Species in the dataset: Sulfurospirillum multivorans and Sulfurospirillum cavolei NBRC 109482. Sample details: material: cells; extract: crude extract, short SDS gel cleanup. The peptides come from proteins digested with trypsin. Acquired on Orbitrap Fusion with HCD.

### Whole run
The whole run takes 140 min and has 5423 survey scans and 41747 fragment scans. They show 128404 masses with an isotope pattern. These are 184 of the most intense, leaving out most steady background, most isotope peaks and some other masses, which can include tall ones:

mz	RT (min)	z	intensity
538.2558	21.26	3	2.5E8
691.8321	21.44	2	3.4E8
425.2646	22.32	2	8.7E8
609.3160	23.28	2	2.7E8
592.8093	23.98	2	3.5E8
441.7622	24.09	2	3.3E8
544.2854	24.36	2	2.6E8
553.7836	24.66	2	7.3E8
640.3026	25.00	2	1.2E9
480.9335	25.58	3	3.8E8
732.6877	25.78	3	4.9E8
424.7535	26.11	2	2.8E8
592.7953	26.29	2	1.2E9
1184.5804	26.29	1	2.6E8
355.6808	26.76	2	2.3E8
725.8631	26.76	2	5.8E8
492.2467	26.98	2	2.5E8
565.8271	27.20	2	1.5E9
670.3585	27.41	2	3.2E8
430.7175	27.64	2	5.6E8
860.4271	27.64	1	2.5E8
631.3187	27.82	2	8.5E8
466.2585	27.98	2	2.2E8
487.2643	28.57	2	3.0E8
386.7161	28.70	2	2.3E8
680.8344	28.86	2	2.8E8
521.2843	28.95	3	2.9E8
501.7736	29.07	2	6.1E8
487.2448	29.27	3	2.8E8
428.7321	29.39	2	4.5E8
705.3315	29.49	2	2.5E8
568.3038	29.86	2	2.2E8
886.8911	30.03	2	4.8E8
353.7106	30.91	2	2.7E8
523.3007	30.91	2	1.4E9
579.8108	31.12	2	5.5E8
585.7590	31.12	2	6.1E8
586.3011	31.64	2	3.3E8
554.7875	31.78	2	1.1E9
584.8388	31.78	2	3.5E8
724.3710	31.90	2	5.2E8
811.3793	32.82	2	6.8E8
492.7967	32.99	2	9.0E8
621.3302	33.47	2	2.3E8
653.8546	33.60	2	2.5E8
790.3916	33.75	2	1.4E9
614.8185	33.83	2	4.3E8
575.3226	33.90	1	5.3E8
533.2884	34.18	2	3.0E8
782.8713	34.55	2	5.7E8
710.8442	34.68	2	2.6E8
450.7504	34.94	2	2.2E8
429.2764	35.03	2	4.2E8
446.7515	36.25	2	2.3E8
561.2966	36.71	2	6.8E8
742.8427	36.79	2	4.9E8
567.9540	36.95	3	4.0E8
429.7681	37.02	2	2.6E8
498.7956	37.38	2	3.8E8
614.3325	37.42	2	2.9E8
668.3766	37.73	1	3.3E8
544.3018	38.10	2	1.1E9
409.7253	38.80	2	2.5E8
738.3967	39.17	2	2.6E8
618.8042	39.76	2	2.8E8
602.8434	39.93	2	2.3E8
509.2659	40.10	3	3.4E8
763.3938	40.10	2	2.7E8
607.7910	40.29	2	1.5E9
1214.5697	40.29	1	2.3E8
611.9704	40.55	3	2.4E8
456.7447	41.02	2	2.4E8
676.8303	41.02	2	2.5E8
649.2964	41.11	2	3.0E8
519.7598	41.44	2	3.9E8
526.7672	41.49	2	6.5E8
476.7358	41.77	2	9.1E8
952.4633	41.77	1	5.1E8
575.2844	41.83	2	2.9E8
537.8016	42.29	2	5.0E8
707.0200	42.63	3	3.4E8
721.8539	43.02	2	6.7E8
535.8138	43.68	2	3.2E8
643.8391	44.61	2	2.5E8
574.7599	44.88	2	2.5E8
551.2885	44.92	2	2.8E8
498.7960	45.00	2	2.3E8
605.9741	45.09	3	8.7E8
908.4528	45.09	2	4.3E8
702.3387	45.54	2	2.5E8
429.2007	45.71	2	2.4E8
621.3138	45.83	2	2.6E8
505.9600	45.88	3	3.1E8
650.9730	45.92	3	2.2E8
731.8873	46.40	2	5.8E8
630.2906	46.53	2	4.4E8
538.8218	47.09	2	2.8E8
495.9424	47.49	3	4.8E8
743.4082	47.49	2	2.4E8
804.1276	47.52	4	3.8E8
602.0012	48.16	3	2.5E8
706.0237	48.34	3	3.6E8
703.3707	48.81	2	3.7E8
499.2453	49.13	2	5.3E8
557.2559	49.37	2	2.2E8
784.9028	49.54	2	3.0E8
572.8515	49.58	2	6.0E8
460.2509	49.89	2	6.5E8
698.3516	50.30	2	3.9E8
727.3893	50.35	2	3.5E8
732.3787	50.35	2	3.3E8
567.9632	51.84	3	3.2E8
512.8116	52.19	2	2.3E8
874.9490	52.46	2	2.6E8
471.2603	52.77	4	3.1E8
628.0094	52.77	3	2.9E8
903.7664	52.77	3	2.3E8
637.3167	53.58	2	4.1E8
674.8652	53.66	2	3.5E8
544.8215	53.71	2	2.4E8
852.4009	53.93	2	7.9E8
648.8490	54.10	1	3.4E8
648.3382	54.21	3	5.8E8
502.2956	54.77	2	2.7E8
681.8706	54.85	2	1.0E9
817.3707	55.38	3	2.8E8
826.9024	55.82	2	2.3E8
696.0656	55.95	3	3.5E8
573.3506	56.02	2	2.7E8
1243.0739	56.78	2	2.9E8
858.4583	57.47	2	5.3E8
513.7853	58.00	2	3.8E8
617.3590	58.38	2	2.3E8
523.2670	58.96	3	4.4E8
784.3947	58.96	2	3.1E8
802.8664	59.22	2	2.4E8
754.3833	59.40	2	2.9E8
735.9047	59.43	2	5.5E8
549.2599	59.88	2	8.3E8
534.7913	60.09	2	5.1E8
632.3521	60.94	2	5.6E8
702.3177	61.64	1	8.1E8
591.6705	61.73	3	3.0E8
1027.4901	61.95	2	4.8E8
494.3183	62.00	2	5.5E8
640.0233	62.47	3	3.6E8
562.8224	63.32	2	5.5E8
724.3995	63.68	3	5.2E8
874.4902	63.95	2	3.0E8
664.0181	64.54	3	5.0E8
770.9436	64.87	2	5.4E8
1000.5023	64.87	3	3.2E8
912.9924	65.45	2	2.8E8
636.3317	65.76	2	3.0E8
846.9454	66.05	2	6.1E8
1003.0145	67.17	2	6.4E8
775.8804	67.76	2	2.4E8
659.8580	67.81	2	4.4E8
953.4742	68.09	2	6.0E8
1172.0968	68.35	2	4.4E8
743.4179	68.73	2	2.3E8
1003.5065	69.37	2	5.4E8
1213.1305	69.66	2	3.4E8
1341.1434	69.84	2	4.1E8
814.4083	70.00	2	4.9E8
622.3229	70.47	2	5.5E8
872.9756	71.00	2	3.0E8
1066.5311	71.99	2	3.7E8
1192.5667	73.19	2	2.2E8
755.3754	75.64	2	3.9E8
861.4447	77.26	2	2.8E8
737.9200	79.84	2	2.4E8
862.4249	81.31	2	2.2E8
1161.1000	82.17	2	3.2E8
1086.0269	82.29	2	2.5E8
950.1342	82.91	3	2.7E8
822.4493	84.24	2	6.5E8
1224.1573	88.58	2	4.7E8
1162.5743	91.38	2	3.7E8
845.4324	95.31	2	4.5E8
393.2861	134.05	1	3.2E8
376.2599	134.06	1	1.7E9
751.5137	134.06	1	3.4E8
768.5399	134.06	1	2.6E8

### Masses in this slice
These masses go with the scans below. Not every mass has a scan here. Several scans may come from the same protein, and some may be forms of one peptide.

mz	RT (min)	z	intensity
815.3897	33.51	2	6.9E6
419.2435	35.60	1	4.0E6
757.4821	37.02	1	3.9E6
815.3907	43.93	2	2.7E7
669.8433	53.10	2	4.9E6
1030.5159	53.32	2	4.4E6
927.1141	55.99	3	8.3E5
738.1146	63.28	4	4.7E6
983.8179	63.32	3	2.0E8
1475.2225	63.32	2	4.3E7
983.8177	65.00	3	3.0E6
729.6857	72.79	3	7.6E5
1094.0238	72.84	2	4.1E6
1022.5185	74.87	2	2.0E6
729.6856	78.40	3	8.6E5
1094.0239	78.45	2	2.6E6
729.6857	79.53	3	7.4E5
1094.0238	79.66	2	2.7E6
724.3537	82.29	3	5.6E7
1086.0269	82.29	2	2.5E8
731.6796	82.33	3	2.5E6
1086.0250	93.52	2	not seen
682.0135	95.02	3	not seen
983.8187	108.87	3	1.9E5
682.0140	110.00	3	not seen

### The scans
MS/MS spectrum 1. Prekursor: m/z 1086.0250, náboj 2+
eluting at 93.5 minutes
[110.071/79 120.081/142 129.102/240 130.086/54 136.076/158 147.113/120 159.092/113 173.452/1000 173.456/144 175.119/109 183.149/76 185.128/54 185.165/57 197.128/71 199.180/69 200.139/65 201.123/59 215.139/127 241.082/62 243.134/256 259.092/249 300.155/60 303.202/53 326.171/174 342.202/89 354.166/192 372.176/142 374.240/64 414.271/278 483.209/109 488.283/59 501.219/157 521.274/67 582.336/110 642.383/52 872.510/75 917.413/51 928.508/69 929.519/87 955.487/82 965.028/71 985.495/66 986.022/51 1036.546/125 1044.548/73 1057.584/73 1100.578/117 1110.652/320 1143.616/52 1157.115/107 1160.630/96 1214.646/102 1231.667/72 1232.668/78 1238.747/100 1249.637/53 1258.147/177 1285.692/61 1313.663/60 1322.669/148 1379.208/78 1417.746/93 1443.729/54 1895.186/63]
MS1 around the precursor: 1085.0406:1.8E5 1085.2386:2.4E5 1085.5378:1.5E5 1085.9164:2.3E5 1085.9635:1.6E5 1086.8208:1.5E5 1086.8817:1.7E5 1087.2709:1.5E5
Best hit: STDWTYWAGQVAYDIPAVK - 0.90
Protein: Outer membrane porin (SMUL_0627, A0AA86ALN7)
Fragment assignments: y1+ at 147.113; y4+ at 414.271; y6+ at 642.383; y9++ at 488.283; y11+ at 1160.630; y12+ at 1231.667; y13+ at 1417.746; y1-H2O+ at 129.102; y1-NH3+ at 130.086; y12-NH3+ at 1214.646; Imm-Y at 136.076; Imm-W at 159.092; y12+ M+1 at 1232.668

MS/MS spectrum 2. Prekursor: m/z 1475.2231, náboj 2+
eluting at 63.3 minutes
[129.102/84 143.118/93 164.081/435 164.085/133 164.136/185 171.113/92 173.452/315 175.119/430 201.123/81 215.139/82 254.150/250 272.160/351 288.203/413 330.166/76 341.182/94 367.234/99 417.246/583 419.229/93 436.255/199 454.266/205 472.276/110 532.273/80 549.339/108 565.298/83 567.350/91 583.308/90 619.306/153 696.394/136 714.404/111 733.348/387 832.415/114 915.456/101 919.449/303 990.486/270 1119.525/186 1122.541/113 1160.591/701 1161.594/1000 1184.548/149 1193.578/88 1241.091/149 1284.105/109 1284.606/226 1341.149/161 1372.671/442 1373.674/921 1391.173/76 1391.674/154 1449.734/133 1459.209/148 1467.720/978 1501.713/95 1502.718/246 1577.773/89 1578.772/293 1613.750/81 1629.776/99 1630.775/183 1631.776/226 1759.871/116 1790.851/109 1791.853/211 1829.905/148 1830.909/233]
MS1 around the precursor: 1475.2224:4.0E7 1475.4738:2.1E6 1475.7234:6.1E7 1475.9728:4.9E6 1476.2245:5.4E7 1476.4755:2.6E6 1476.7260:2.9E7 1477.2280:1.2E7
Best hit: GLTLSLEYEDAKQEPDGLASVNSDELR - 0.99
Protein: Outer membrane porin (SMUL_0627, A0AA86ALN7)
Fragment assignments: y1+ at 175.119; y2+ at 288.203; y3+ at 417.246; y4+ at 532.273; y5+ at 619.306; y6+ at 733.348; y7+ at 832.415; y8+ at 919.449; y9+ at 990.486; y11+ at 1160.591; y13+ at 1372.671; y14+ at 1501.713; y15+ at 1629.776; b2+ at 171.113; b3+ at 272.160; b5+ at 472.276; b7+ at 714.404; b14+ at 1577.773; b3-H2O+ at 254.150; b4-H2O+ at 367.234; b5-H2O+ at 454.266; b6-H2O+ at 567.350; b7-H2O+ at 696.394; a2+ at 143.118; internal-SLE at 330.166; y11+ M+1 at 1161.594; y15+ M+1 at 1630.775; y15+ M+2 at 1631.776

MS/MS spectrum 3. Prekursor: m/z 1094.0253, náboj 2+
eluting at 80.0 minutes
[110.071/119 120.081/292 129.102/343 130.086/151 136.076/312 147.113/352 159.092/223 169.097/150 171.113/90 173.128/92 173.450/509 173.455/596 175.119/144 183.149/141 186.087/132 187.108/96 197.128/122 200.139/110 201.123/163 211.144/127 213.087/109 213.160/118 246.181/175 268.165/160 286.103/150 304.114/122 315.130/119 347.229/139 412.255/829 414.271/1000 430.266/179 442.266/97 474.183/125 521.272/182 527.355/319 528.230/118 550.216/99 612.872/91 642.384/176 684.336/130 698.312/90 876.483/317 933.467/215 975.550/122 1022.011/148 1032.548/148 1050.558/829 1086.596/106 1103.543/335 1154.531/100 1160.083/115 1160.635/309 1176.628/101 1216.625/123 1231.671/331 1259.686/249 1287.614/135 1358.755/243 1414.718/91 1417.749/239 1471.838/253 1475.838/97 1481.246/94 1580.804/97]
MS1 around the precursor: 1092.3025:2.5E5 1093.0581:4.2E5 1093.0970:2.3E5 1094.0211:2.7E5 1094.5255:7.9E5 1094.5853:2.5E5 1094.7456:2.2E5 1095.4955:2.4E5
Relative to scan 1, the neutral mass is about 16.00 Da heavier. The peaks in common include that scan's y1+, y4+, y6+, y11+, y12+ and y13+.
Best hit: STDW[+15.9949]TYWAGQVAYDIPAVK - 0.75
Protein: Outer membrane porin (SMUL_0627, A0AA86ALN7), if the peptide is right
Fragment assignments: y1+ at 147.113; y2+ at 246.181; y4+ at 414.271; y5+ at 527.355; y6+ at 642.384; y8+ at 876.483; y9+ at 975.550; y11+ at 1160.635; y12+ at 1231.671; y13+ at 1417.749; y14+ at 1580.804; b3+ at 304.114; y1-H2O+ at 129.102; y1-NH3+ at 130.086; y16-H2O++ at 933.467; b3-H2O+ at 286.103; internal-PAV at 268.165; Imm-Y at 136.076; Imm-W at 159.092

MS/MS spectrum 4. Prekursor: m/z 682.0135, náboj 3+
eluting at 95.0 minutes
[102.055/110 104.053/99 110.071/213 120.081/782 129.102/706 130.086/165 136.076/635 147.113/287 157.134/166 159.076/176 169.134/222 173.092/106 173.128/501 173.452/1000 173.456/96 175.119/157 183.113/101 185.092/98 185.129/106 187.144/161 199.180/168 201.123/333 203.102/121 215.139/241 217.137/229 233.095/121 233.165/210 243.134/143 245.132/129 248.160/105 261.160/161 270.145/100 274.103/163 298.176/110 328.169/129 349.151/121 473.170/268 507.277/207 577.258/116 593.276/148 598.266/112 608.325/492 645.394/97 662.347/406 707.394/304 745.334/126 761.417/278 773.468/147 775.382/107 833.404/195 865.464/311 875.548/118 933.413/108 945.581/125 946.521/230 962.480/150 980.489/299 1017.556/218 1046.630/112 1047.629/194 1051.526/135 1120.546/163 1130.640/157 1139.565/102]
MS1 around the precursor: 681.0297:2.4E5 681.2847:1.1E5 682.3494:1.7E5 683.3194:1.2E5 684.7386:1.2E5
Best hit: LMANYISISADGTVTGTTTK - 0.99
Protein: Outer membrane porin (SMUL_0627, A0AA86ALN7)
Fragment assignments: y1+ at 147.113; y2+ at 248.160; y5+ at 507.277; y6+ at 608.325; y7+ at 707.394; y9+ at 865.464; y10+ at 980.489; y11+ at 1051.526; b2+ at 245.132; b5+ at 593.276; y1-H2O+ at 129.102; y1-NH3+ at 130.086; y10-H2O+ at 962.480; y12-H2O+ at 1120.546; b7-H2O+ at 775.382; a2+ at 217.137; internal-SAD at 274.103; internal-ANY at 349.151; Imm-M at 104.053; Imm-Y at 136.076

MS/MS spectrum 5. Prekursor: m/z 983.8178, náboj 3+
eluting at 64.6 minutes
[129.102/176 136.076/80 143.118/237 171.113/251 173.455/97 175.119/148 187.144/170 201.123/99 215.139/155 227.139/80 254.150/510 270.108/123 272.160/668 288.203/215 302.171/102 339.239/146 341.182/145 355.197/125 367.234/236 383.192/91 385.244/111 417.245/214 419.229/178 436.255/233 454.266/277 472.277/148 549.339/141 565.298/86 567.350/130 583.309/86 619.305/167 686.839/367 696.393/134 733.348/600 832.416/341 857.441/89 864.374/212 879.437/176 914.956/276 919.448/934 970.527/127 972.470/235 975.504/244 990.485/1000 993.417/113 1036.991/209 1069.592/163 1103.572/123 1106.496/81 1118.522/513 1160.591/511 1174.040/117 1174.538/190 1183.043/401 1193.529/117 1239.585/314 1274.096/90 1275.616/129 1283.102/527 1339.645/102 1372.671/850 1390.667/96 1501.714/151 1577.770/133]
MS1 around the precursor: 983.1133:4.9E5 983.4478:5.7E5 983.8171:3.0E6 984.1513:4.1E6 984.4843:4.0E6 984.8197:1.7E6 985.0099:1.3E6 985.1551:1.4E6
The same neutral mass as scan 2, in a different charge state. The peaks in common include scan 2's y5+, y6+, y7+, y8+, y9+, y11+, y13+ and y14+.
Best hit: GLTLSLEYEDAKQEPDGLASVNSDELR - 0.99
Protein: Outer membrane porin (SMUL_0627, A0AA86ALN7)
Fragment assignments: y1+ at 175.119; y2+ at 288.203; y3+ at 417.245; y5+ at 619.305; y6+ at 733.348; y7+ at 832.416; y8+ at 919.448; y9+ at 990.485; y10+ at 1103.572; y11+ at 1160.591; y12+ at 1275.616; y13+ at 1372.671; y13++ at 686.839; y14+ at 1501.714; y16++ at 879.437; y17++ at 914.956; y18++ at 972.470; y19++ at 1036.991; y20++ at 1118.522; y21++ at 1183.043; y22++ at 1239.585; y23++ at 1283.102; y24++ at 1339.645; b2+ at 171.113; b3+ at 272.160; b4+ at 385.244; b5+ at 472.277; b14+ at 1577.770; y21-H2O++ at 1174.040; y21-NH3++ at 1174.538; y23-H2O++ at 1274.096; b3-H2O+ at 254.150; b4-H2O+ at 367.234; b5-H2O+ at 454.266; b6-H2O+ at 567.350; b7-H2O+ at 696.393; a2+ at 143.118; internal-LT-CO at 187.144; internal-LS at 201.123; internal-LT at 215.139; internal-PDG at 270.108; internal-TLS at 302.171; internal-PDGL at 383.192; Imm-Y at 136.076

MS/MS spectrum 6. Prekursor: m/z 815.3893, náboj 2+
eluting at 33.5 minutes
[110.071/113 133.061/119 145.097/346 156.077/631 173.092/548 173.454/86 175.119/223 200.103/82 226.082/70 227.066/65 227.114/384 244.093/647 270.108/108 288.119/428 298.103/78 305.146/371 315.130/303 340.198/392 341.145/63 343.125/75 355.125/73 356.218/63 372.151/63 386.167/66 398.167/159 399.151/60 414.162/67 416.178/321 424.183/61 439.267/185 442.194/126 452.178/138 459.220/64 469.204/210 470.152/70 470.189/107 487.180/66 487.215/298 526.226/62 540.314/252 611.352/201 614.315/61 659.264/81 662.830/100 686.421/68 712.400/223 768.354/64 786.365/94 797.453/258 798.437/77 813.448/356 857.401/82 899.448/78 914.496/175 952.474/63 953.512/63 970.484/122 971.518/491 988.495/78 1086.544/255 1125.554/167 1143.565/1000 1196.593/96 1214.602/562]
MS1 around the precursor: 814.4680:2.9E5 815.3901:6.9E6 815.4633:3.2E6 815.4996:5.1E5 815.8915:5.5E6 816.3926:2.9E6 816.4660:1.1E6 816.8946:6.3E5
Best hit: QEPDGLASVNSDELR - 0.60
Protein: Outer membrane porin (SMUL_0627, A0AA86ALN7), if the peptide is right
Fragment assignments: y1+ at 175.119; b4+ at 470.189; y10-NH3+ at 1086.544; y11-NH3+ at 1143.565; b4-H2O+ at 452.178; a4+ at 442.194

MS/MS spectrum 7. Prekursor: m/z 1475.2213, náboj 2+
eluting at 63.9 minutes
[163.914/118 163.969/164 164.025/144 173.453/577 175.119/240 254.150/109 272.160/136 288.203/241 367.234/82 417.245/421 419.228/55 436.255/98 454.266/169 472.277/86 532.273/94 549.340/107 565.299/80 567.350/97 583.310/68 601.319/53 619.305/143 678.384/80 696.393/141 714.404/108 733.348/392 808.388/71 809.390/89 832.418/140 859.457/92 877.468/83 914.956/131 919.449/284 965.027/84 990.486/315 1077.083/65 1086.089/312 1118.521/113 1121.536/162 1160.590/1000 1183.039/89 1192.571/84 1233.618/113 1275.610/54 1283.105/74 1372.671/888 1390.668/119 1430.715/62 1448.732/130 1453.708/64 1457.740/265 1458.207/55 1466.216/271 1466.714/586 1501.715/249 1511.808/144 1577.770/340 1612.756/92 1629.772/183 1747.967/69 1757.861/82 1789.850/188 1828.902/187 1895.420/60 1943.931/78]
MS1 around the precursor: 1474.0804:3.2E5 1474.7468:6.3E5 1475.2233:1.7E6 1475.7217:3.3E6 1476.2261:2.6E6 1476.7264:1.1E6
Same neutral mass as scan 5, in a different charge state. The peaks in common include that scan's y11+, y12+, y13+, y14+, y17++, y20++, y21++ and y23++.
Best hit: GLTLSLEYEDAKQEPDGLASVNSDELR - 0.99
Protein: Outer membrane porin (SMUL_0627, A0AA86ALN7)
Fragment assignments: y1+ at 175.119; y2+ at 288.203; y3+ at 417.245; y4+ at 532.273; y5+ at 619.305; y6+ at 733.348; y7+ at 832.418; y8+ at 919.449; y9+ at 990.486; y11+ at 1160.590; y12+ at 1275.610; y13+ at 1372.671; y14+ at 1501.715; y15+ at 1629.772; y16+ at 1757.861; y17+ at 1828.902; y17++ at 914.956; y18+ at 1943.931; y20++ at 1118.521; y21++ at 1183.039; y23++ at 1283.105; b3+ at 272.160; b5+ at 472.277; b7+ at 714.404; b8+ at 877.468; b10+ at 1121.536; b11+ at 1192.571; b13+ at 1448.732; b14+ at 1577.770; b16+ at 1789.850; y15-NH3+ at 1612.756; b3-H2O+ at 254.150; b4-H2O+ at 367.234; b5-H2O+ at 454.266; b6-H2O+ at 567.350; b7-H2O+ at 696.393; b8-H2O+ at 859.457; b13-H2O+ at 1430.715; prec-H2O++ at 1466.216; prec-NH3++ at 1466.714

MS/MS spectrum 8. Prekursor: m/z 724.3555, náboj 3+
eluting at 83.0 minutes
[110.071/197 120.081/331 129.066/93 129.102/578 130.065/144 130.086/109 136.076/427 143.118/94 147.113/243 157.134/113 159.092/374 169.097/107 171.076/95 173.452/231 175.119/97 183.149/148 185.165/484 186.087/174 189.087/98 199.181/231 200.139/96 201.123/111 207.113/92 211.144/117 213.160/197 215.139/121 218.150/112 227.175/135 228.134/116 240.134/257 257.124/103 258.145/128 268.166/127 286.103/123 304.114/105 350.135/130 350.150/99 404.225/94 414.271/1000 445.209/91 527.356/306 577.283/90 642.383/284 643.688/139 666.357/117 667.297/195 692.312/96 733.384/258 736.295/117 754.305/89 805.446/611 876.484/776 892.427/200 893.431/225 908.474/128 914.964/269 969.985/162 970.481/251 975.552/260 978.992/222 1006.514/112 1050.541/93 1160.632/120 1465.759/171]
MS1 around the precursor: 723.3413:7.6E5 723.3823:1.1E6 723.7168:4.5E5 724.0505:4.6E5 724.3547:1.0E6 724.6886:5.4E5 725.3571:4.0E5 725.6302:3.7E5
Same neutral mass as scan 1, in a different charge state, but 10 min earlier. Recurring here: scan 1's y1+, y4+, y6+ and y11+.
Best hit: STDWTYWAGQVAYDIPAVK - 0.90; else STDWTYWAGQVAYDIPVAK - 0.05
Protein: Outer membrane porin (SMUL_0627, A0AA86ALN7)
Fragment assignments, taking the likeliest candidate: y1+ at 147.113; y4+ at 414.271; y5+ at 527.356; y6+ at 642.383; y7+ at 805.446; y8+ at 876.484; y9+ at 975.552; y11+ at 1160.632; b2+ at 189.087; b3+ at 304.114; b6+ at 754.305; y1-H2O+ at 129.102; y1-NH3+ at 130.086; b2-H2O+ at 171.076; b3-H2O+ at 286.103; b6-H2O+ at 736.295; internal-AGQ at 257.124; internal-PAV at 268.166; internal-AYD at 350.135; Imm-Y at 136.076; Imm-W at 159.092

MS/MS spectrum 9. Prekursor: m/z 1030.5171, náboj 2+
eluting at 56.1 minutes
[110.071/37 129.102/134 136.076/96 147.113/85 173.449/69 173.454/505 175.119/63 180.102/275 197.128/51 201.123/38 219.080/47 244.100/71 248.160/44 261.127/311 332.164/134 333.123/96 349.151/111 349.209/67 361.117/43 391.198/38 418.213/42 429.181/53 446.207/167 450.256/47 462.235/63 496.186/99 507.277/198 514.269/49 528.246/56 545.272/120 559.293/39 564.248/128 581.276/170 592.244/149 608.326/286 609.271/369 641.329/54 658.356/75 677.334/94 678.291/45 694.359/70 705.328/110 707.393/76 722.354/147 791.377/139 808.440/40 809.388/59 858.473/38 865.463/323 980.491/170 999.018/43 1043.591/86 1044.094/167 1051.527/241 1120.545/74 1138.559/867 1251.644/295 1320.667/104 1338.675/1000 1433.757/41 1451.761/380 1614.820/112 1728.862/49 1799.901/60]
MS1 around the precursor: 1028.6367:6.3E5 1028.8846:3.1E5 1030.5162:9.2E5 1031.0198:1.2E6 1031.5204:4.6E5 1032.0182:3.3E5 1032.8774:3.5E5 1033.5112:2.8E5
Relative to scan 4, the neutral mass is about 16.00 Da heavier. Shared peaks include scan 4's y1+, y2+, y5+, y6+, y7+, y9+, y10+ and y11+. Shifted by that mass: that scan's b2+ to 261.127, b5+ to 609.271.
Best hit: LM[+15.9949]ANYISISADGTVTGTTTK - 0.99
Protein: Outer membrane porin (SMUL_0627, A0AA86ALN7)
Fragment assignments: y1+ at 147.113; y2+ at 248.160; y3+ at 349.209; y4+ at 450.256; y5+ at 507.277; y6+ at 608.326; y7+ at 707.393; y8+ at 808.440; y9+ at 865.463; y10+ at 980.491; y11+ at 1051.527; y12+ at 1138.559; y13+ at 1251.644; y14+ at 1338.675; y15+ at 1451.761; y16+ at 1614.820; y17+ at 1728.862; y18+ at 1799.901; b2+ at 261.127; b3+ at 332.164; b4+ at 446.207; b5+ at 609.271; b6+ at 722.354; b7+ at 809.388; y1-H2O+ at 129.102; y12-H2O+ at 1120.545; y14-H2O+ at 1320.667; y15-H2O+ at 1433.757; b2-CH4SO+ at 197.128; b4-NH3+ at 429.181; b5-CH4SO+ at 545.272; b5-NH3+ at 592.244; b6-CH4SO+ at 658.356; b6-NH3+ at 705.328; b7-H2O+ at 791.377; b8-CH4SO+ at 858.473; a4+ at 418.213; a5+ at 581.276; a6+ at 694.359; internal-IS at 201.123; internal-M[+15.9949]A at 219.080; internal-M[+15.9949]AN at 333.123; internal-ANY at 349.151; internal-NYI at 391.198; internal-ANYI at 462.235; internal-M[+15.9949]ANY at 496.186; Imm-Y at 136.076

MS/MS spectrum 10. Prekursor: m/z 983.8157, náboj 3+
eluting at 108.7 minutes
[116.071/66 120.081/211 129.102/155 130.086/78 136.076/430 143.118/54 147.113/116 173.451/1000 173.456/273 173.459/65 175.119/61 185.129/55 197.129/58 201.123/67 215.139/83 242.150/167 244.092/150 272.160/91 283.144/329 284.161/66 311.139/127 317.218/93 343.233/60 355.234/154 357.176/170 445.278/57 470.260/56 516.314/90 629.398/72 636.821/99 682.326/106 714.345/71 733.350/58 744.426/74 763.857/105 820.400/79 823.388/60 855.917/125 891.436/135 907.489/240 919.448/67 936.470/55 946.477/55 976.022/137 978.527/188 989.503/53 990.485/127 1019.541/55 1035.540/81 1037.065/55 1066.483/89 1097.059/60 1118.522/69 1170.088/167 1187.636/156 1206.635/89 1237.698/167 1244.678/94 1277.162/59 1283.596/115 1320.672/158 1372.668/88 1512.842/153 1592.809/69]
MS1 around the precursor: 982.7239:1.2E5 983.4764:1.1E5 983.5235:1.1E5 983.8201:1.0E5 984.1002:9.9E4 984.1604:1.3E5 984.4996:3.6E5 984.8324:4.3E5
The same neutral mass as scan 7, at another charge, but 45 min later. The peaks in common include that scan's b3+, y1+, y6+, y8+, y9+, y13+ and y20++.
Best hit: GLTLSLEYEDAKQEPDGLASVNSDELR - 0.90
Protein: Outer membrane porin (SMUL_0627, A0AA86ALN7)
Fragment assignments: y1+ at 175.119; y6+ at 733.350; y8+ at 919.448; y9+ at 990.485; y13+ at 1372.668; y20++ at 1118.522; b3+ at 272.160; b12+ at 1320.672; a2+ at 143.118; Imm-Y at 136.076
Further peaks fit a co-eluting peptide: YFSTLFEDNLKGSLEDLAYDIAQAVK/3 at m/z 984.16, with y1+ at 147.113; b2+ at 311.139; y3+ at 317.218; y4+ at 445.278; y5+ at 516.314; y6+ at 629.398; y7+ at 744.426; y8+ at 907.489; y9+ at 978.527; y11+ at 1206.635; y15+ at 1592.809

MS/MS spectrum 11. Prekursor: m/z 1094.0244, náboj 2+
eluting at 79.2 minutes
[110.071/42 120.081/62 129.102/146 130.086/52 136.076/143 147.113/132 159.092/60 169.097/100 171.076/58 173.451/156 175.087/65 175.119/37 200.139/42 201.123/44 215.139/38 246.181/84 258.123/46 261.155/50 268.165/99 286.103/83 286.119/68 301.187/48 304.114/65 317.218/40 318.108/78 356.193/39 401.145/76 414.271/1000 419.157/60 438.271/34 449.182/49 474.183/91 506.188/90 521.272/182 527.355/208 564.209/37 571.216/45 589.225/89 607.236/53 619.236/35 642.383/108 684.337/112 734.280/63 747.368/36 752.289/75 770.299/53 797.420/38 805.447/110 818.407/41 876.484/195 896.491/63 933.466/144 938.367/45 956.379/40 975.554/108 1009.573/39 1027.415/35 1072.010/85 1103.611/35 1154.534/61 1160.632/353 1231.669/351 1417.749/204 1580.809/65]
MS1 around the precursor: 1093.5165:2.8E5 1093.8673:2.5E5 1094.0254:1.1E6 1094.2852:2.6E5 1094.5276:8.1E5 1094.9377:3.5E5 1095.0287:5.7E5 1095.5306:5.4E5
Compared with scan 8, the neutral mass is about 15.99 Da heavier. The peaks in common include scan 8's y1+, y4+, y5+, y6+, y7+, y8+, y9+ and y11+. Shifted by that mass: scan 8's b6+ to 770.299.
Best hit: STDW[+15.9949]TYWAGQVAYDIPAVK - 0.90
Protein: Outer membrane porin (SMUL_0627, A0AA86ALN7)
Fragment assignments: y1+ at 147.113; y2+ at 246.181; y3+ at 317.218; y4+ at 414.271; y5+ at 527.355; y6+ at 642.383; y7+ at 805.447; y8+ at 876.484; y9+ at 975.554; y10+ at 1103.611; y11+ at 1160.632; y12+ at 1231.669; y13+ at 1417.749; y14+ at 1580.809; b3+ at 304.114; b4+ at 506.188; b5+ at 607.236; b6+ at 770.299; b7+ at 956.379; b8+ at 1027.415; y1-H2O+ at 129.102; y1-NH3+ at 130.086; y16-H2O++ at 933.466; b2-H2O+ at 171.076; b3-H2O+ at 286.103; b5-H2O+ at 589.225; b6-H2O+ at 752.289; b7-H2O+ at 938.367; internal-PA at 169.097; internal-WA at 258.123; internal-PAV at 268.165; internal-DW[+15.9949] at 318.108; internal-AGQV at 356.193; internal-TDW[+15.9949]-H2O at 401.145; internal-TDW[+15.9949] at 419.157; Imm-Y at 136.076; Imm-W at 159.092

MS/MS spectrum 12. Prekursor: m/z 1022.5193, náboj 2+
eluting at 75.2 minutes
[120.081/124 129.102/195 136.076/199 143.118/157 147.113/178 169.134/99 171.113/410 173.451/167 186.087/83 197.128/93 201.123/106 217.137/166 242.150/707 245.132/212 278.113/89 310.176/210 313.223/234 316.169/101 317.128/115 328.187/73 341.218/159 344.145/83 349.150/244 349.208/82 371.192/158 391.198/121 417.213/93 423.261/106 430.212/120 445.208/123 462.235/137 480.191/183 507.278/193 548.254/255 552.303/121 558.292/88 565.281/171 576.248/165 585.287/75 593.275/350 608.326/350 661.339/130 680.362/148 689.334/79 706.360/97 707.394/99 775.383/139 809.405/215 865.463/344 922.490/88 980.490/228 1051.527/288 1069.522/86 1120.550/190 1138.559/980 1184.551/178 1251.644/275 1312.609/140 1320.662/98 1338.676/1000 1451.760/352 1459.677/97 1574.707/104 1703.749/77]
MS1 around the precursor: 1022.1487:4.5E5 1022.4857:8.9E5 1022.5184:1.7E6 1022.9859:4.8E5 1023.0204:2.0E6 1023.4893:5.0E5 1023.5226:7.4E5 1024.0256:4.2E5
Same neutral mass as scan 4, in a different charge state, but 20 min earlier. Recurring here: that scan's b5+, y1+, y5+, y6+, y7+, y9+, y10+ and y11+.
Best hit: LMANYISISADGTVTGTTTK - 0.99
Protein: Outer membrane porin (SMUL_0627, A0AA86ALN7)
Fragment assignments: y1+ at 147.113; y3+ at 349.208; y5+ at 507.278; y6+ at 608.326; y7+ at 707.394; y9+ at 865.463; y10+ at 980.490; y11+ at 1051.527; y12+ at 1138.559; y13+ at 1251.644; y14+ at 1338.676; y15+ at 1451.760; b2+ at 245.132; b3+ at 316.169; b4+ at 430.212; b5+ at 593.275; b6+ at 706.360; y1-H2O+ at 129.102; y12-H2O+ at 1120.550; y14-H2O+ at 1320.662; b5-NH3+ at 576.248; b6-NH3+ at 689.334; b7-H2O+ at 775.383; a2+ at 217.137; a5+ at 565.281; internal-AN at 186.087; internal-IS at 201.123; internal-NY at 278.113; internal-MAN at 317.128; internal-ANY at 349.150; internal-NYI at 391.198; internal-ANYI at 462.235; internal-MANY at 480.191; Imm-Y at 136.076
Further peaks fit a co-eluting peptide: VAAVEDFQDM[+15.9949]IEQELYK/2 at m/z 1022.48, with b2+ at 171.113; b3+ at 242.150; y2+ at 310.176; b4+ at 341.218; y3+ at 423.261; y4+ at 552.303; b6+ at 585.287; y5+ at 680.362; y6+ at 809.405; y7+ at 922.490; y8+ at 1069.522; y9+ at 1184.551; y10+ at 1312.609; y11+ at 1459.677; y12+ at 1574.707; y13+ at 1703.749

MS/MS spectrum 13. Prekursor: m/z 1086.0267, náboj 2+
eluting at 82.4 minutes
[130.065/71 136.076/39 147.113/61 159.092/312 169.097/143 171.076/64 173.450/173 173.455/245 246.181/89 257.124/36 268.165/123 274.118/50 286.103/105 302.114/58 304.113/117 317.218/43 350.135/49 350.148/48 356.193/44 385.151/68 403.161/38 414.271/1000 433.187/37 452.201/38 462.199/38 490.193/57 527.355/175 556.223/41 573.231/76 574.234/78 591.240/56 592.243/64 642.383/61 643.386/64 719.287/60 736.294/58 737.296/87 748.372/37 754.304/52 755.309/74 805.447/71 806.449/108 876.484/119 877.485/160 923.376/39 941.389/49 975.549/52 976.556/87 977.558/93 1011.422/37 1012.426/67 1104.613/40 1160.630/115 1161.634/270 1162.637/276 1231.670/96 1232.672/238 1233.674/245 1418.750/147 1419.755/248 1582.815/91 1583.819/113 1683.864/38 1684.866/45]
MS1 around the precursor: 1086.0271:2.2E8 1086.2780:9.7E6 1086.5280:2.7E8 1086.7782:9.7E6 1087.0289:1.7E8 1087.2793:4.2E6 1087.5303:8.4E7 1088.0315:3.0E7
The same precursor as scan 1, but 11 min earlier. Recurring here: scan 1's y1+, y4+, y6+, y11+ and y12+.
Best hit: STDWTYWAGQVAYDIPAVK - 0.99
Protein: Outer membrane porin (SMUL_0627, A0AA86ALN7)
Fragment assignments: y1+ at 147.113; y2+ at 246.181; y3+ at 317.218; y4+ at 414.271; y5+ at 527.355; y6+ at 642.383; y7+ at 805.447; y8+ at 876.484; y9+ at 975.549; y11+ at 1160.630; y12+ at 1231.670; b3+ at 304.113; b4+ at 490.193; b5+ at 591.240; b6+ at 754.304; b8+ at 1011.422; b2-H2O+ at 171.076; b3-H2O+ at 286.103; b5-H2O+ at 573.231; b6-H2O+ at 736.294; a4+ at 462.199; internal-PA at 169.097; internal-AGQ at 257.124; internal-PAV at 268.165; internal-DW-CO at 274.118; internal-DW at 302.114; internal-AYD at 350.135; internal-YW at 350.148; internal-AGQV at 356.193; internal-TDW-H2O at 385.151; internal-TDW at 403.161; Imm-Y at 136.076; Imm-W at 159.092

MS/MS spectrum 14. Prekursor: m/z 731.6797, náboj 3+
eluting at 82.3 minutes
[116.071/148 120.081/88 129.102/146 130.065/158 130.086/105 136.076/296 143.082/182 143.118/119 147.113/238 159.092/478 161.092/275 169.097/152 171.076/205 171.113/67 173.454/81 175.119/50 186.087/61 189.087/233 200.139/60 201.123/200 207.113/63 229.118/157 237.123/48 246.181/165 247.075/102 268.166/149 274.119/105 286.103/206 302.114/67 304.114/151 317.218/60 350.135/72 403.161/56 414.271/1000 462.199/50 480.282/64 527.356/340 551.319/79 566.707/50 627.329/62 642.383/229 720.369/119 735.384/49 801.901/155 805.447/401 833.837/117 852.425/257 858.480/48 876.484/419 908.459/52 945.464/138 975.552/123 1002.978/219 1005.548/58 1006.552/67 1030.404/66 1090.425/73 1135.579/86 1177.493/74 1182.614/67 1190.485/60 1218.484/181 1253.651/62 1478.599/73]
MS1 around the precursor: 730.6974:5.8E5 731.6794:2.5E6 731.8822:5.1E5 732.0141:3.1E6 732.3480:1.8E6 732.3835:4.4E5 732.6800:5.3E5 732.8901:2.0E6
Best hit: no confident match

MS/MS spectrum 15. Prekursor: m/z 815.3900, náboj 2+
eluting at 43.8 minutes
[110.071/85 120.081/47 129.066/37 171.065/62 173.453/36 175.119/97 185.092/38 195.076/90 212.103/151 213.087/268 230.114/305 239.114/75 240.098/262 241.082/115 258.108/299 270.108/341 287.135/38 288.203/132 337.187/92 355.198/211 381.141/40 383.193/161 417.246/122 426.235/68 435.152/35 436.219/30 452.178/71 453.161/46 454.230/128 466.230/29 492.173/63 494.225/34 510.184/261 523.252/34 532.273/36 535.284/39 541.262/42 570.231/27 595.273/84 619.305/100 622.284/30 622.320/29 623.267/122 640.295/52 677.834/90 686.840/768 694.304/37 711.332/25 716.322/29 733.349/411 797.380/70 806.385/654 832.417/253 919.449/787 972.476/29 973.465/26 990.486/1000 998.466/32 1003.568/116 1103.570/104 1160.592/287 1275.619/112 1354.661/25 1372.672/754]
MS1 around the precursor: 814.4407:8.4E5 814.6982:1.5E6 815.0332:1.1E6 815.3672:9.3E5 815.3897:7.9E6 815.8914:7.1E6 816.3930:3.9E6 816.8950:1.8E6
Relative to scan 10, this peptide measures about 1319.66 Da lighter. Shared peaks include that scan's y1+, y6+, y8+, y9+ and y13+.
Best hit: QEPDGLASVNSDELR - 0.99
Protein: Outer membrane porin (SMUL_0627, A0AA86ALN7)
Fragment assignments: y1+ at 175.119; y2+ at 288.203; y3+ at 417.246; y4+ at 532.273; y5+ at 619.305; y6+ at 733.349; y7+ at 832.417; y8+ at 919.449; y9+ at 990.486; y10+ at 1103.570; y11+ at 1160.592; y12+ at 1275.619; y13+ at 1372.672; y13++ at 686.840; b2+ at 258.108; b6+ at 640.295; b7+ at 711.332; y6-NH3+ at 716.322; y9-H2O+ at 972.476; y9-NH3+ at 973.465; y13-H2O+ at 1354.661; y13-H2O++ at 677.834; b2-H2O+ at 240.098; b2-NH3+ at 241.082; b4-H2O+ at 452.178; b4-NH3+ at 453.161; b5-NH3+ at 510.184; b6-H2O+ at 622.284; b6-NH3+ at 623.267; b7-NH3+ at 694.304; a2+ at 230.114; prec-H2O++ at 806.385; internal-PD-CO at 185.092; internal-PD at 213.087; internal-PDG at 270.108; internal-PDGL at 383.193; internal-PDGLA at 454.230; internal-PDGLAS at 541.262

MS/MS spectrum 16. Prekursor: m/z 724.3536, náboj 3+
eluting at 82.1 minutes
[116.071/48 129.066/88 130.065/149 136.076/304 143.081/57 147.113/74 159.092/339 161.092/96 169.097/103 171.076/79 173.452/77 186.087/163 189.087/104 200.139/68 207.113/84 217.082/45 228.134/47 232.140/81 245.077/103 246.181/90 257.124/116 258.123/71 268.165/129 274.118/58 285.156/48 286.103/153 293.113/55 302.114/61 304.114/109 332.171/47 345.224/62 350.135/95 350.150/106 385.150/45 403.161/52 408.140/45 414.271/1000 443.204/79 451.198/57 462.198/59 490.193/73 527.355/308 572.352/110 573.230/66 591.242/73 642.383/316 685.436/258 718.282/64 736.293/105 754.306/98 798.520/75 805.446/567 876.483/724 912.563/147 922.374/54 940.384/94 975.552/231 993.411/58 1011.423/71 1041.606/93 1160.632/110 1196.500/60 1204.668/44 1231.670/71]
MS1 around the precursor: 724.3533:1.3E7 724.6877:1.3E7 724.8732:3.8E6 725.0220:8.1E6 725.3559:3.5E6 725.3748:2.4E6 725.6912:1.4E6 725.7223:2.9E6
Same neutral mass as scan 13, in a different charge state and at about the same time. Shared peaks include that scan's y4+, y5+, y6+, y7+, y8+, y9+, y11+ and y12+.
Best hit: STDWTYWAGQVAYDIPAVK - 0.99
Protein: Outer membrane porin (SMUL_0627, A0AA86ALN7)
Fragment assignments: y1+ at 147.113; y2+ at 246.181; y4+ at 414.271; y5+ at 527.355; y6+ at 642.383; y7+ at 805.446; y8+ at 876.483; y9+ at 975.552; y11+ at 1160.632; y12+ at 1231.670; b2+ at 189.087; b3+ at 304.114; b4+ at 490.193; b5+ at 591.242; b6+ at 754.306; b7+ at 940.384; b8+ at 1011.423; b10+ at 1196.500; b2-H2O+ at 171.076; b3-H2O+ at 286.103; b5-H2O+ at 573.230; b6-H2O+ at 736.293; b7-H2O+ at 922.374; b8-H2O+ at 993.411; a2+ at 161.092; a4+ at 462.198; internal-AG at 129.066; internal-PA at 169.097; internal-GQ at 186.087; internal-QV-CO at 200.139; internal-TD at 217.082; internal-QV at 228.134; internal-AGQ at 257.124; internal-WA at 258.123; internal-PAV at 268.165; internal-DW-CO at 274.118; internal-GQV at 285.156; internal-DW at 302.114; internal-AYD at 350.135; internal-YW at 350.150; internal-TDW-H2O at 385.150; internal-TDW at 403.161; internal-WAGQ at 443.204; internal-WTY at 451.198; Imm-Y at 136.076; Imm-W at 159.092

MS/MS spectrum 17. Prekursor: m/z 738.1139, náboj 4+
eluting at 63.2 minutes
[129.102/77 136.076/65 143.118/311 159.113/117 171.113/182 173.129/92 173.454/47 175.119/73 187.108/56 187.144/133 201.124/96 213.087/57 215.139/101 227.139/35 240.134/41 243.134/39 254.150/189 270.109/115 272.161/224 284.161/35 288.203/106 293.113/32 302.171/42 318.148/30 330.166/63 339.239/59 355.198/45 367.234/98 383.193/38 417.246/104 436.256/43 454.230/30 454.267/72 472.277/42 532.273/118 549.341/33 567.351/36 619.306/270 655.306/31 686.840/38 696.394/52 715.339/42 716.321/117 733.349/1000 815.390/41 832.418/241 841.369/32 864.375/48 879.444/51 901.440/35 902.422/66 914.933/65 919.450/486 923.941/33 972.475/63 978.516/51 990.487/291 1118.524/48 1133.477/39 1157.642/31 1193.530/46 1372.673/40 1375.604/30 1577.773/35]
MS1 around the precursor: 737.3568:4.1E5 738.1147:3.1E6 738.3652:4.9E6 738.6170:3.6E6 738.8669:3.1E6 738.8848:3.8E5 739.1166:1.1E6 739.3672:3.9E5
Same neutral mass as scan 10, at another charge, but 45 min earlier. Recurring here: that scan's b3+, y1+, y6+, y8+, y9+, y13+ and y20++.
Best hit: GLTLSLEYEDAKQEPDGLASVNSDELR - 0.99
Protein: Outer membrane porin (SMUL_0627, A0AA86ALN7)
Fragment assignments: y1+ at 175.119; y2+ at 288.203; y3+ at 417.246; y4+ at 532.273; y5+ at 619.306; y6+ at 733.349; y7+ at 832.418; y8+ at 919.450; y9+ at 990.487; y13+ at 1372.673; y13++ at 686.840; y15++ at 815.390; y16++ at 879.444; y18++ at 972.475; y20++ at 1118.524; b2+ at 171.113; b3+ at 272.161; b5+ at 472.277; b14+ at 1577.773; b17++ at 923.941; y6-H2O+ at 715.339; y6-NH3+ at 716.321; y8-H2O+ at 901.440; y8-NH3+ at 902.422; b3-H2O+ at 254.150; b4-H2O+ at 367.234; b5-H2O+ at 454.267; b6-H2O+ at 567.351; b7-H2O+ at 696.394; b17-H2O++ at 914.933; a2+ at 143.118; internal-SV-CO at 159.113; internal-LS-CO at 173.129; internal-SV at 187.108; internal-LT-CO at 187.144; internal-LS at 201.124; internal-PD at 213.087; internal-LT at 215.139; internal-LE at 243.134; internal-PDG at 270.109; internal-TLS-H2O at 284.161; internal-EY at 293.113; internal-TLS at 302.171; internal-SLE at 330.166; internal-PDGL at 383.193; internal-PDGLA at 454.230; Imm-Y at 136.076

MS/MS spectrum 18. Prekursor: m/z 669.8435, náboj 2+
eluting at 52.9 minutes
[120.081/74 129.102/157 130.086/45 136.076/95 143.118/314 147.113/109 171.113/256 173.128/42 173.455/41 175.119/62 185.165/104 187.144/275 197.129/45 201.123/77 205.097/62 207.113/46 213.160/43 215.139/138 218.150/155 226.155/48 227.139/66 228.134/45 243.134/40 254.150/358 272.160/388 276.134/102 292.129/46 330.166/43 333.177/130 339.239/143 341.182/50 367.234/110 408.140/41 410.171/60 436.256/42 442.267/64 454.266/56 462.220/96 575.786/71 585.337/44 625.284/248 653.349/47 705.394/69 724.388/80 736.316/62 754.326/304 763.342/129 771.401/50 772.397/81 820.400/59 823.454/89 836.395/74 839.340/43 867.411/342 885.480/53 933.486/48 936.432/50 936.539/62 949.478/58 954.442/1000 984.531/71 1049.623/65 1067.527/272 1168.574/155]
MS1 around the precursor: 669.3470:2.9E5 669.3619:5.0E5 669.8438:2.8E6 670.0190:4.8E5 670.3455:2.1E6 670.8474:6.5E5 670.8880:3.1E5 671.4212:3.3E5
Compared with scan 7, the neutral mass is about 1610.76 Da lighter. Shared peaks include scan 7's b3+. Shifted by that mass: that scan's y17+ to 218.150 (y2+ here), y18+ to 333.177 (y3+ here).
Best hit: GLTLSLEYEDAK - 0.99
Protein: Outer membrane porin (SMUL_0627, A0AA86ALN7)
Fragment assignments: y1+ at 147.113; y2+ at 218.150; y3+ at 333.177; y4+ at 462.220; y5+ at 625.284; y6+ at 754.326; y7+ at 867.411; y8+ at 954.442; y9+ at 1067.527; y10+ at 1168.574; b2+ at 171.113; b3+ at 272.160; y1-H2O+ at 129.102; y1-NH3+ at 130.086; y2-NH3+ at 201.123; y6-H2O+ at 736.316; y8-H2O+ at 936.432; y10-H2O++ at 575.786; b3-H2O+ at 254.150; b4-H2O+ at 367.234; b5-H2O+ at 454.266; a2+ at 143.118; internal-LT-CO at 187.144; internal-LT-H2O at 197.129; internal-LT at 215.139; internal-LE at 243.134; internal-SLE at 330.166; internal-YED at 408.140; Imm-Y at 136.076

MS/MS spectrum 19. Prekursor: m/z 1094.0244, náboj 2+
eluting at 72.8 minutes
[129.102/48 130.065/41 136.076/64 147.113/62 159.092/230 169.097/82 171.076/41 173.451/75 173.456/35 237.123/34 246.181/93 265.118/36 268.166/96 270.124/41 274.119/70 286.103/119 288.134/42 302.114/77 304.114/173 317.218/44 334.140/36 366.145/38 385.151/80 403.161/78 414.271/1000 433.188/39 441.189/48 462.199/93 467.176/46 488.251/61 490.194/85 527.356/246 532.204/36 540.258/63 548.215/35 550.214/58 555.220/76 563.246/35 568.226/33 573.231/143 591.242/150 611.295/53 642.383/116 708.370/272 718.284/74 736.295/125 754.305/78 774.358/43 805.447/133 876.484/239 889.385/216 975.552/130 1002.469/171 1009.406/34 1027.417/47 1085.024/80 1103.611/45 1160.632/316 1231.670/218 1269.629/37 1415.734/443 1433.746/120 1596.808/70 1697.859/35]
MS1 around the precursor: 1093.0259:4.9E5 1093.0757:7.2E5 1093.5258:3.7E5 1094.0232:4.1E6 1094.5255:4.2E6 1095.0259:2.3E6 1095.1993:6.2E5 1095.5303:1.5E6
The same precursor as scan 11, but 6 min earlier. A modification may sit on another residue here, which would move the fragments between the two sites. The peaks in common include scan 11's y5+, y6+, y7+, y8+, y9+, y10+, y11+ and y12+.
Best hit: STDWTYW[+15.9949]AGQVAYDIPAVK - 0.90
Protein: Outer membrane porin (SMUL_0627, A0AA86ALN7)
Fragment assignments: y1+ at 147.113; y2+ at 246.181; y3+ at 317.218; y4+ at 414.271; y5+ at 527.356; y6+ at 642.383; y7+ at 805.447; y8+ at 876.484; y9+ at 975.552; y10+ at 1103.611; y11+ at 1160.632; y12+ at 1231.670; y13+ at 1433.746; y14+ at 1596.808; y15+ at 1697.859; b3+ at 304.114; b4+ at 490.194; b5+ at 591.242; b6+ at 754.305; b8+ at 1027.417; y1-H2O+ at 129.102; y13-H2O+ at 1415.734; y13-H2O++ at 708.370; b2-H2O+ at 171.076; b3-H2O+ at 286.103; b5-H2O+ at 573.231; b6-H2O+ at 736.295; b8-H2O+ at 1009.406; a4+ at 462.199; a5+ at 563.246; prec-H2O++ at 1085.024; internal-PA at 169.097; internal-TY-CO at 237.123; internal-TY at 265.118; internal-PAV at 268.166; internal-WT-H2O at 270.124; internal-W[+15.9949]A at 274.119; internal-WT at 288.134; internal-DW at 302.114; internal-YW[+15.9949] at 366.145; internal-TDW-H2O at 385.151; internal-TDW at 403.161; Imm-Y at 136.076; Imm-W at 159.092

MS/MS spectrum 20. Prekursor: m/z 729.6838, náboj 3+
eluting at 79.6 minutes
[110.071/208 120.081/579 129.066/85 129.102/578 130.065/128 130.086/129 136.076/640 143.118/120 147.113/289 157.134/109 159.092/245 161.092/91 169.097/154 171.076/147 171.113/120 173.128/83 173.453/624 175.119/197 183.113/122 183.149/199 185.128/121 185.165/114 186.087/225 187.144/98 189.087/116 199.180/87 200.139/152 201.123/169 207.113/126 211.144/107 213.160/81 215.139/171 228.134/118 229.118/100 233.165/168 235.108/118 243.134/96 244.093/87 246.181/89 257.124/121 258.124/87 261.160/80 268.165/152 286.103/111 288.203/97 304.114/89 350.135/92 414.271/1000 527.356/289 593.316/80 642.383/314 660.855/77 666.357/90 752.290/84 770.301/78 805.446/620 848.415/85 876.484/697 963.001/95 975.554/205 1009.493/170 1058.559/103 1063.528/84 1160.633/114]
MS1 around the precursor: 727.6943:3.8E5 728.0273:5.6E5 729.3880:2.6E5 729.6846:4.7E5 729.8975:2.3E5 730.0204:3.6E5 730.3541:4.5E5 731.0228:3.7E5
The same neutral mass as scan 11, in a different charge state and at about the same time. Shared peaks include scan 11's y2+, y4+, y5+, y6+, y7+, y8+, y9+ and y11+.
Best hit: STDW[+15.9949]TYWAGQVAYDIPAVK - 0.70
Protein: Outer membrane porin (SMUL_0627, A0AA86ALN7), if the peptide is right
Fragment assignments: y1+ at 147.113; y2+ at 246.181; y4+ at 414.271; y5+ at 527.356; y6+ at 642.383; y7+ at 805.446; y8+ at 876.484; y9+ at 975.554; y11+ at 1160.633; b2+ at 189.087; b3+ at 304.114; b6+ at 770.301; y1-H2O+ at 129.102; y1-NH3+ at 130.086; b2-H2O+ at 171.076; b3-H2O+ at 286.103; b6-H2O+ at 752.290; a2+ at 161.092; internal-AG at 129.066; internal-VA-CO at 143.118; internal-PA at 169.097; internal-VA at 171.113; internal-IP-CO at 183.149; internal-GQ at 186.087; internal-QV-CO at 200.139; internal-DI-CO at 201.123; internal-AY-CO at 207.113; internal-IP at 211.144; internal-QV at 228.134; internal-DI at 229.118; internal-AY at 235.108; internal-AGQ at 257.124; internal-WA at 258.124; internal-PAV at 268.165; internal-AYD at 350.135; Imm-Y at 136.076; Imm-W at 159.092

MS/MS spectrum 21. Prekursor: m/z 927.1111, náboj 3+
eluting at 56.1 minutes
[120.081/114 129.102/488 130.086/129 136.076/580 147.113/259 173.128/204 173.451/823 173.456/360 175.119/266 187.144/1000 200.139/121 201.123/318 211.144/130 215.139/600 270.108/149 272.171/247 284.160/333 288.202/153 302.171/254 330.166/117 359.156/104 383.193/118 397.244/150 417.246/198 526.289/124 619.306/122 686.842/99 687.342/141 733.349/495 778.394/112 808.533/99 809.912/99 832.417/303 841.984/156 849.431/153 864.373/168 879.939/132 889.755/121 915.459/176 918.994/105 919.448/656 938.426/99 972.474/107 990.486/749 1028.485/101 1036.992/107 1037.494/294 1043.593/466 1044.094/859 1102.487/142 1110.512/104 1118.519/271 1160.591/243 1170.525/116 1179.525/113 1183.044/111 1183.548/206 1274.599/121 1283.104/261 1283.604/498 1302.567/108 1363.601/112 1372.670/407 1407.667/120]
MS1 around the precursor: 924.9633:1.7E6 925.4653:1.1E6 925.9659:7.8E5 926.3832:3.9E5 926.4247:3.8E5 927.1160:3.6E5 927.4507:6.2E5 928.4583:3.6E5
Relative to scan 10, this peptide measures about 170.11 Da lighter. The peaks in common include that scan's y1+, y6+, y8+, y9+, y13+ and y20++.
Best hit: TLSLEYEDAKQEPDGLASVNSDELR - 0.99
Protein: Outer membrane porin (SMUL_0627, A0AA86ALN7)
Fragment assignments: y1+ at 175.119; y2+ at 288.202; y3+ at 417.246; y5+ at 619.306; y6+ at 733.349; y7+ at 832.417; y8+ at 919.448; y9+ at 990.486; y11+ at 1160.591; y13+ at 1372.670; y13++ at 686.842; y18++ at 972.474; y19++ at 1036.992; y20++ at 1118.519; y21++ at 1183.044; y23++ at 1283.104; b2+ at 215.139; b3+ at 302.171; b12+ at 1407.667; y19-NH3++ at 1028.485; y23-NH3++ at 1274.599; b3-H2O+ at 284.160; b4-H2O+ at 397.244; b5-H2O+ at 526.289; a2+ at 187.144; internal-LS-CO at 173.128; internal-AK at 200.139; internal-LS at 201.123; internal-PDG at 270.108; internal-SLE at 330.166; internal-PDGL at 383.193; Imm-Y at 136.076; y13++ M+1 at 687.342; y21++ M+1 at 1183.548; y23++ M+1 at 1283.604

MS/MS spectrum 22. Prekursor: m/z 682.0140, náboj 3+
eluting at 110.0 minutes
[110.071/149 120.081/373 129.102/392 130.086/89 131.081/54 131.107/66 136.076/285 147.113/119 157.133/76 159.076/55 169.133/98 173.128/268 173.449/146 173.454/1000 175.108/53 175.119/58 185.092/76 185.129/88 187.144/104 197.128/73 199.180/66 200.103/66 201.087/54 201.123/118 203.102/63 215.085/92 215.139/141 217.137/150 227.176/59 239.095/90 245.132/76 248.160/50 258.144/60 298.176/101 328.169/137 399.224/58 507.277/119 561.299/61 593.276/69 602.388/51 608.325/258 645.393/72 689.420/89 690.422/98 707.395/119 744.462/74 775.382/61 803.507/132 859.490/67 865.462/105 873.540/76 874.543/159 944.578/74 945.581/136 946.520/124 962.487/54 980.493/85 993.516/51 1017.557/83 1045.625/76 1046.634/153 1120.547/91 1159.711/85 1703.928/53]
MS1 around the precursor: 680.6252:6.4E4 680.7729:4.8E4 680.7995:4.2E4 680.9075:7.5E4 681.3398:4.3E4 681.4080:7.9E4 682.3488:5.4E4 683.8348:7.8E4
Same precursor as scan 4, but 15 min later. Shared peaks include scan 4's b5+, y1+, y2+, y5+, y6+, y7+, y9+ and y10+.
Best hit: LMANYISISADGTVTGTTTK - 0.99
Protein: Outer membrane porin (SMUL_0627, A0AA86ALN7)
Fragment assignments: y1+ at 147.113; y2+ at 248.160; y3++ at 175.108; y5+ at 507.277; y6+ at 608.325; y7+ at 707.395; y9+ at 865.462; y10+ at 980.493; b2+ at 245.132; b5+ at 593.276; b9+ at 993.516; y1-H2O+ at 129.102; y1-NH3+ at 130.086; y10-H2O+ at 962.487; y12-H2O+ at 1120.547; b7-H2O+ at 775.382; a2+ at 217.137; internal-GTV at 258.144; Imm-Y at 136.076
Further peaks fit a co-eluting peptide: TTLTAAISAVLATK/2 at m/z 680.91, with b2+ at 203.102; y6+ at 602.388; y7+ at 689.420; y9+ at 873.540; y10+ at 944.578; y11+ at 1045.625

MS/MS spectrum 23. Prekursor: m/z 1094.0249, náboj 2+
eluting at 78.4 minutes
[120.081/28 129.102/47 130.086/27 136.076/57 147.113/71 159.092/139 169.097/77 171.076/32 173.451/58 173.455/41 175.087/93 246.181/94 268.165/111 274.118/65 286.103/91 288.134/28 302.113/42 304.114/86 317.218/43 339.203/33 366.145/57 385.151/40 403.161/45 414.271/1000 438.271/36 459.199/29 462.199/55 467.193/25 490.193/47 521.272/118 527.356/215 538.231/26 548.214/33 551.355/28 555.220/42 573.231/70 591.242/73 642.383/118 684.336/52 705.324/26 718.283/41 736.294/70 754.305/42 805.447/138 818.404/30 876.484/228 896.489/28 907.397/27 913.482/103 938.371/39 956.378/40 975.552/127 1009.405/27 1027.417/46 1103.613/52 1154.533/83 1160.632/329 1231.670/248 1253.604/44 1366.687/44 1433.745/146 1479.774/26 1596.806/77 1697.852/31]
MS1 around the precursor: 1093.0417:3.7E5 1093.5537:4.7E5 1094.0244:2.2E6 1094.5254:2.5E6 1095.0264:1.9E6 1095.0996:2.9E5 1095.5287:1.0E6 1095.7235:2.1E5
The same precursor as scan 11. A modification may sit on another residue here, which would move the fragments between the two sites. The peaks in common include scan 11's y5+, y6+, y7+, y8+, y9+, y10+, y11+ and y12+.
Best hit: STDWTYW[+15.9949]AGQVAYDIPAVK - 0.90
Protein: Outer membrane porin (SMUL_0627, A0AA86ALN7)
Fragment assignments: y1+ at 147.113; y2+ at 246.181; y3+ at 317.218; y4+ at 414.271; y5+ at 527.356; y6+ at 642.383; y7+ at 805.447; y8+ at 876.484; y9+ at 975.552; y10+ at 1103.613; y11+ at 1160.632; y12+ at 1231.670; y13+ at 1433.745; y14+ at 1596.806; y15+ at 1697.852; b3+ at 304.114; b4+ at 490.193; b5+ at 591.242; b6+ at 754.305; b7+ at 956.378; b8+ at 1027.417; y1-H2O+ at 129.102; y1-NH3+ at 130.086; b2-H2O+ at 171.076; b3-H2O+ at 286.103; b5-H2O+ at 573.231; b6-H2O+ at 736.294; b7-H2O+ at 938.371; b8-H2O+ at 1009.405; a4+ at 462.199; internal-PA at 169.097; internal-PAV at 268.165; internal-W[+15.9949]A at 274.118; internal-WT at 288.134; internal-DW at 302.113; internal-YW[+15.9949] at 366.145; internal-TDW-H2O at 385.151; internal-TDW at 403.161; internal-W[+15.9949]AGQ at 459.199; internal-TYW[+15.9949] at 467.193; internal-TYW[+15.9949]A at 538.231; Imm-Y at 136.076; Imm-W at 159.092

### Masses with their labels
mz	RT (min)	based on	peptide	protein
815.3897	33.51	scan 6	QEPDGLASVNSDELR (uncertain)	Outer membrane porin (A0AA86ALN7), if the peptide is right
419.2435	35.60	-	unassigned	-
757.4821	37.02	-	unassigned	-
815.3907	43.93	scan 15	QEPDGLASVNSDELR	Outer membrane porin (A0AA86ALN7)
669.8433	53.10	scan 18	GLTLSLEYEDAK	Outer membrane porin (A0AA86ALN7)
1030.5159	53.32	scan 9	LM[+15.9949]ANYISISADGTVTGTTTK	Outer membrane porin (A0AA86ALN7)
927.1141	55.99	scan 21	TLSLEYEDAKQEPDGLASVNSDELR	Outer membrane porin (A0AA86ALN7)
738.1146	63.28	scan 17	GLTLSLEYEDAKQEPDGLASVNSDELR	Outer membrane porin (A0AA86ALN7)
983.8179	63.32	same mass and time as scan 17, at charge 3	GLTLSLEYEDAKQEPDGLASVNSDELR	Outer membrane porin (A0AA86ALN7)
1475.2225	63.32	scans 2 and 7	GLTLSLEYEDAKQEPDGLASVNSDELR	Outer membrane porin (A0AA86ALN7)
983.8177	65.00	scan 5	GLTLSLEYEDAKQEPDGLASVNSDELR	Outer membrane porin (A0AA86ALN7)
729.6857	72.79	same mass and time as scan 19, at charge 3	STDWTYW[+15.9949]AGQVAYDIPAVK	Outer membrane porin (A0AA86ALN7)
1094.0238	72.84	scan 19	STDWTYW[+15.9949]AGQVAYDIPAVK	Outer membrane porin (A0AA86ALN7)
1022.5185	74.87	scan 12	LMANYISISADGTVTGTTTK	Outer membrane porin (A0AA86ALN7)
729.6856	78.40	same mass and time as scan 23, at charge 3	STDWTYW[+15.9949]AGQVAYDIPAVK	Outer membrane porin (A0AA86ALN7)
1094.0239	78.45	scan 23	STDWTYW[+15.9949]AGQVAYDIPAVK	Outer membrane porin (A0AA86ALN7)
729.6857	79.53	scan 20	STDW[+15.9949]TYWAGQVAYDIPAVK (uncertain)	Outer membrane porin (A0AA86ALN7), if the peptide is right
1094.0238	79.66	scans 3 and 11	STDW[+15.9949]TYWAGQVAYDIPAVK	Outer membrane porin (A0AA86ALN7)
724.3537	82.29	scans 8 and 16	STDWTYWAGQVAYDIPAVK	Outer membrane porin (A0AA86ALN7)
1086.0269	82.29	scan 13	STDWTYWAGQVAYDIPAVK	Outer membrane porin (A0AA86ALN7)
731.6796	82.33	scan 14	unassigned	-
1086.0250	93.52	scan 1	STDWTYWAGQVAYDIPAVK	Outer membrane porin (A0AA86ALN7)
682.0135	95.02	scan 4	LMANYISISADGTVTGTTTK	Outer membrane porin (A0AA86ALN7)
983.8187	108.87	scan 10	GLTLSLEYEDAKQEPDGLASVNSDELR	Outer membrane porin (A0AA86ALN7)
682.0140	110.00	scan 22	LMANYISISADGTVTGTTTK	Outer membrane porin (A0AA86ALN7)

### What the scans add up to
- Scans 1, 2, 4, 5, 7, 8, 9, 10, 11, 12, 13, 15, 16, 17, 18, 19, 21, 22 and 23: 6 peptides of Outer membrane porin (SMUL_0627, A0AA86ALN7). These scans cover residues 367-386 and 390-435 of its 442 residues. Scans 3, 6 and 20 may belong here too.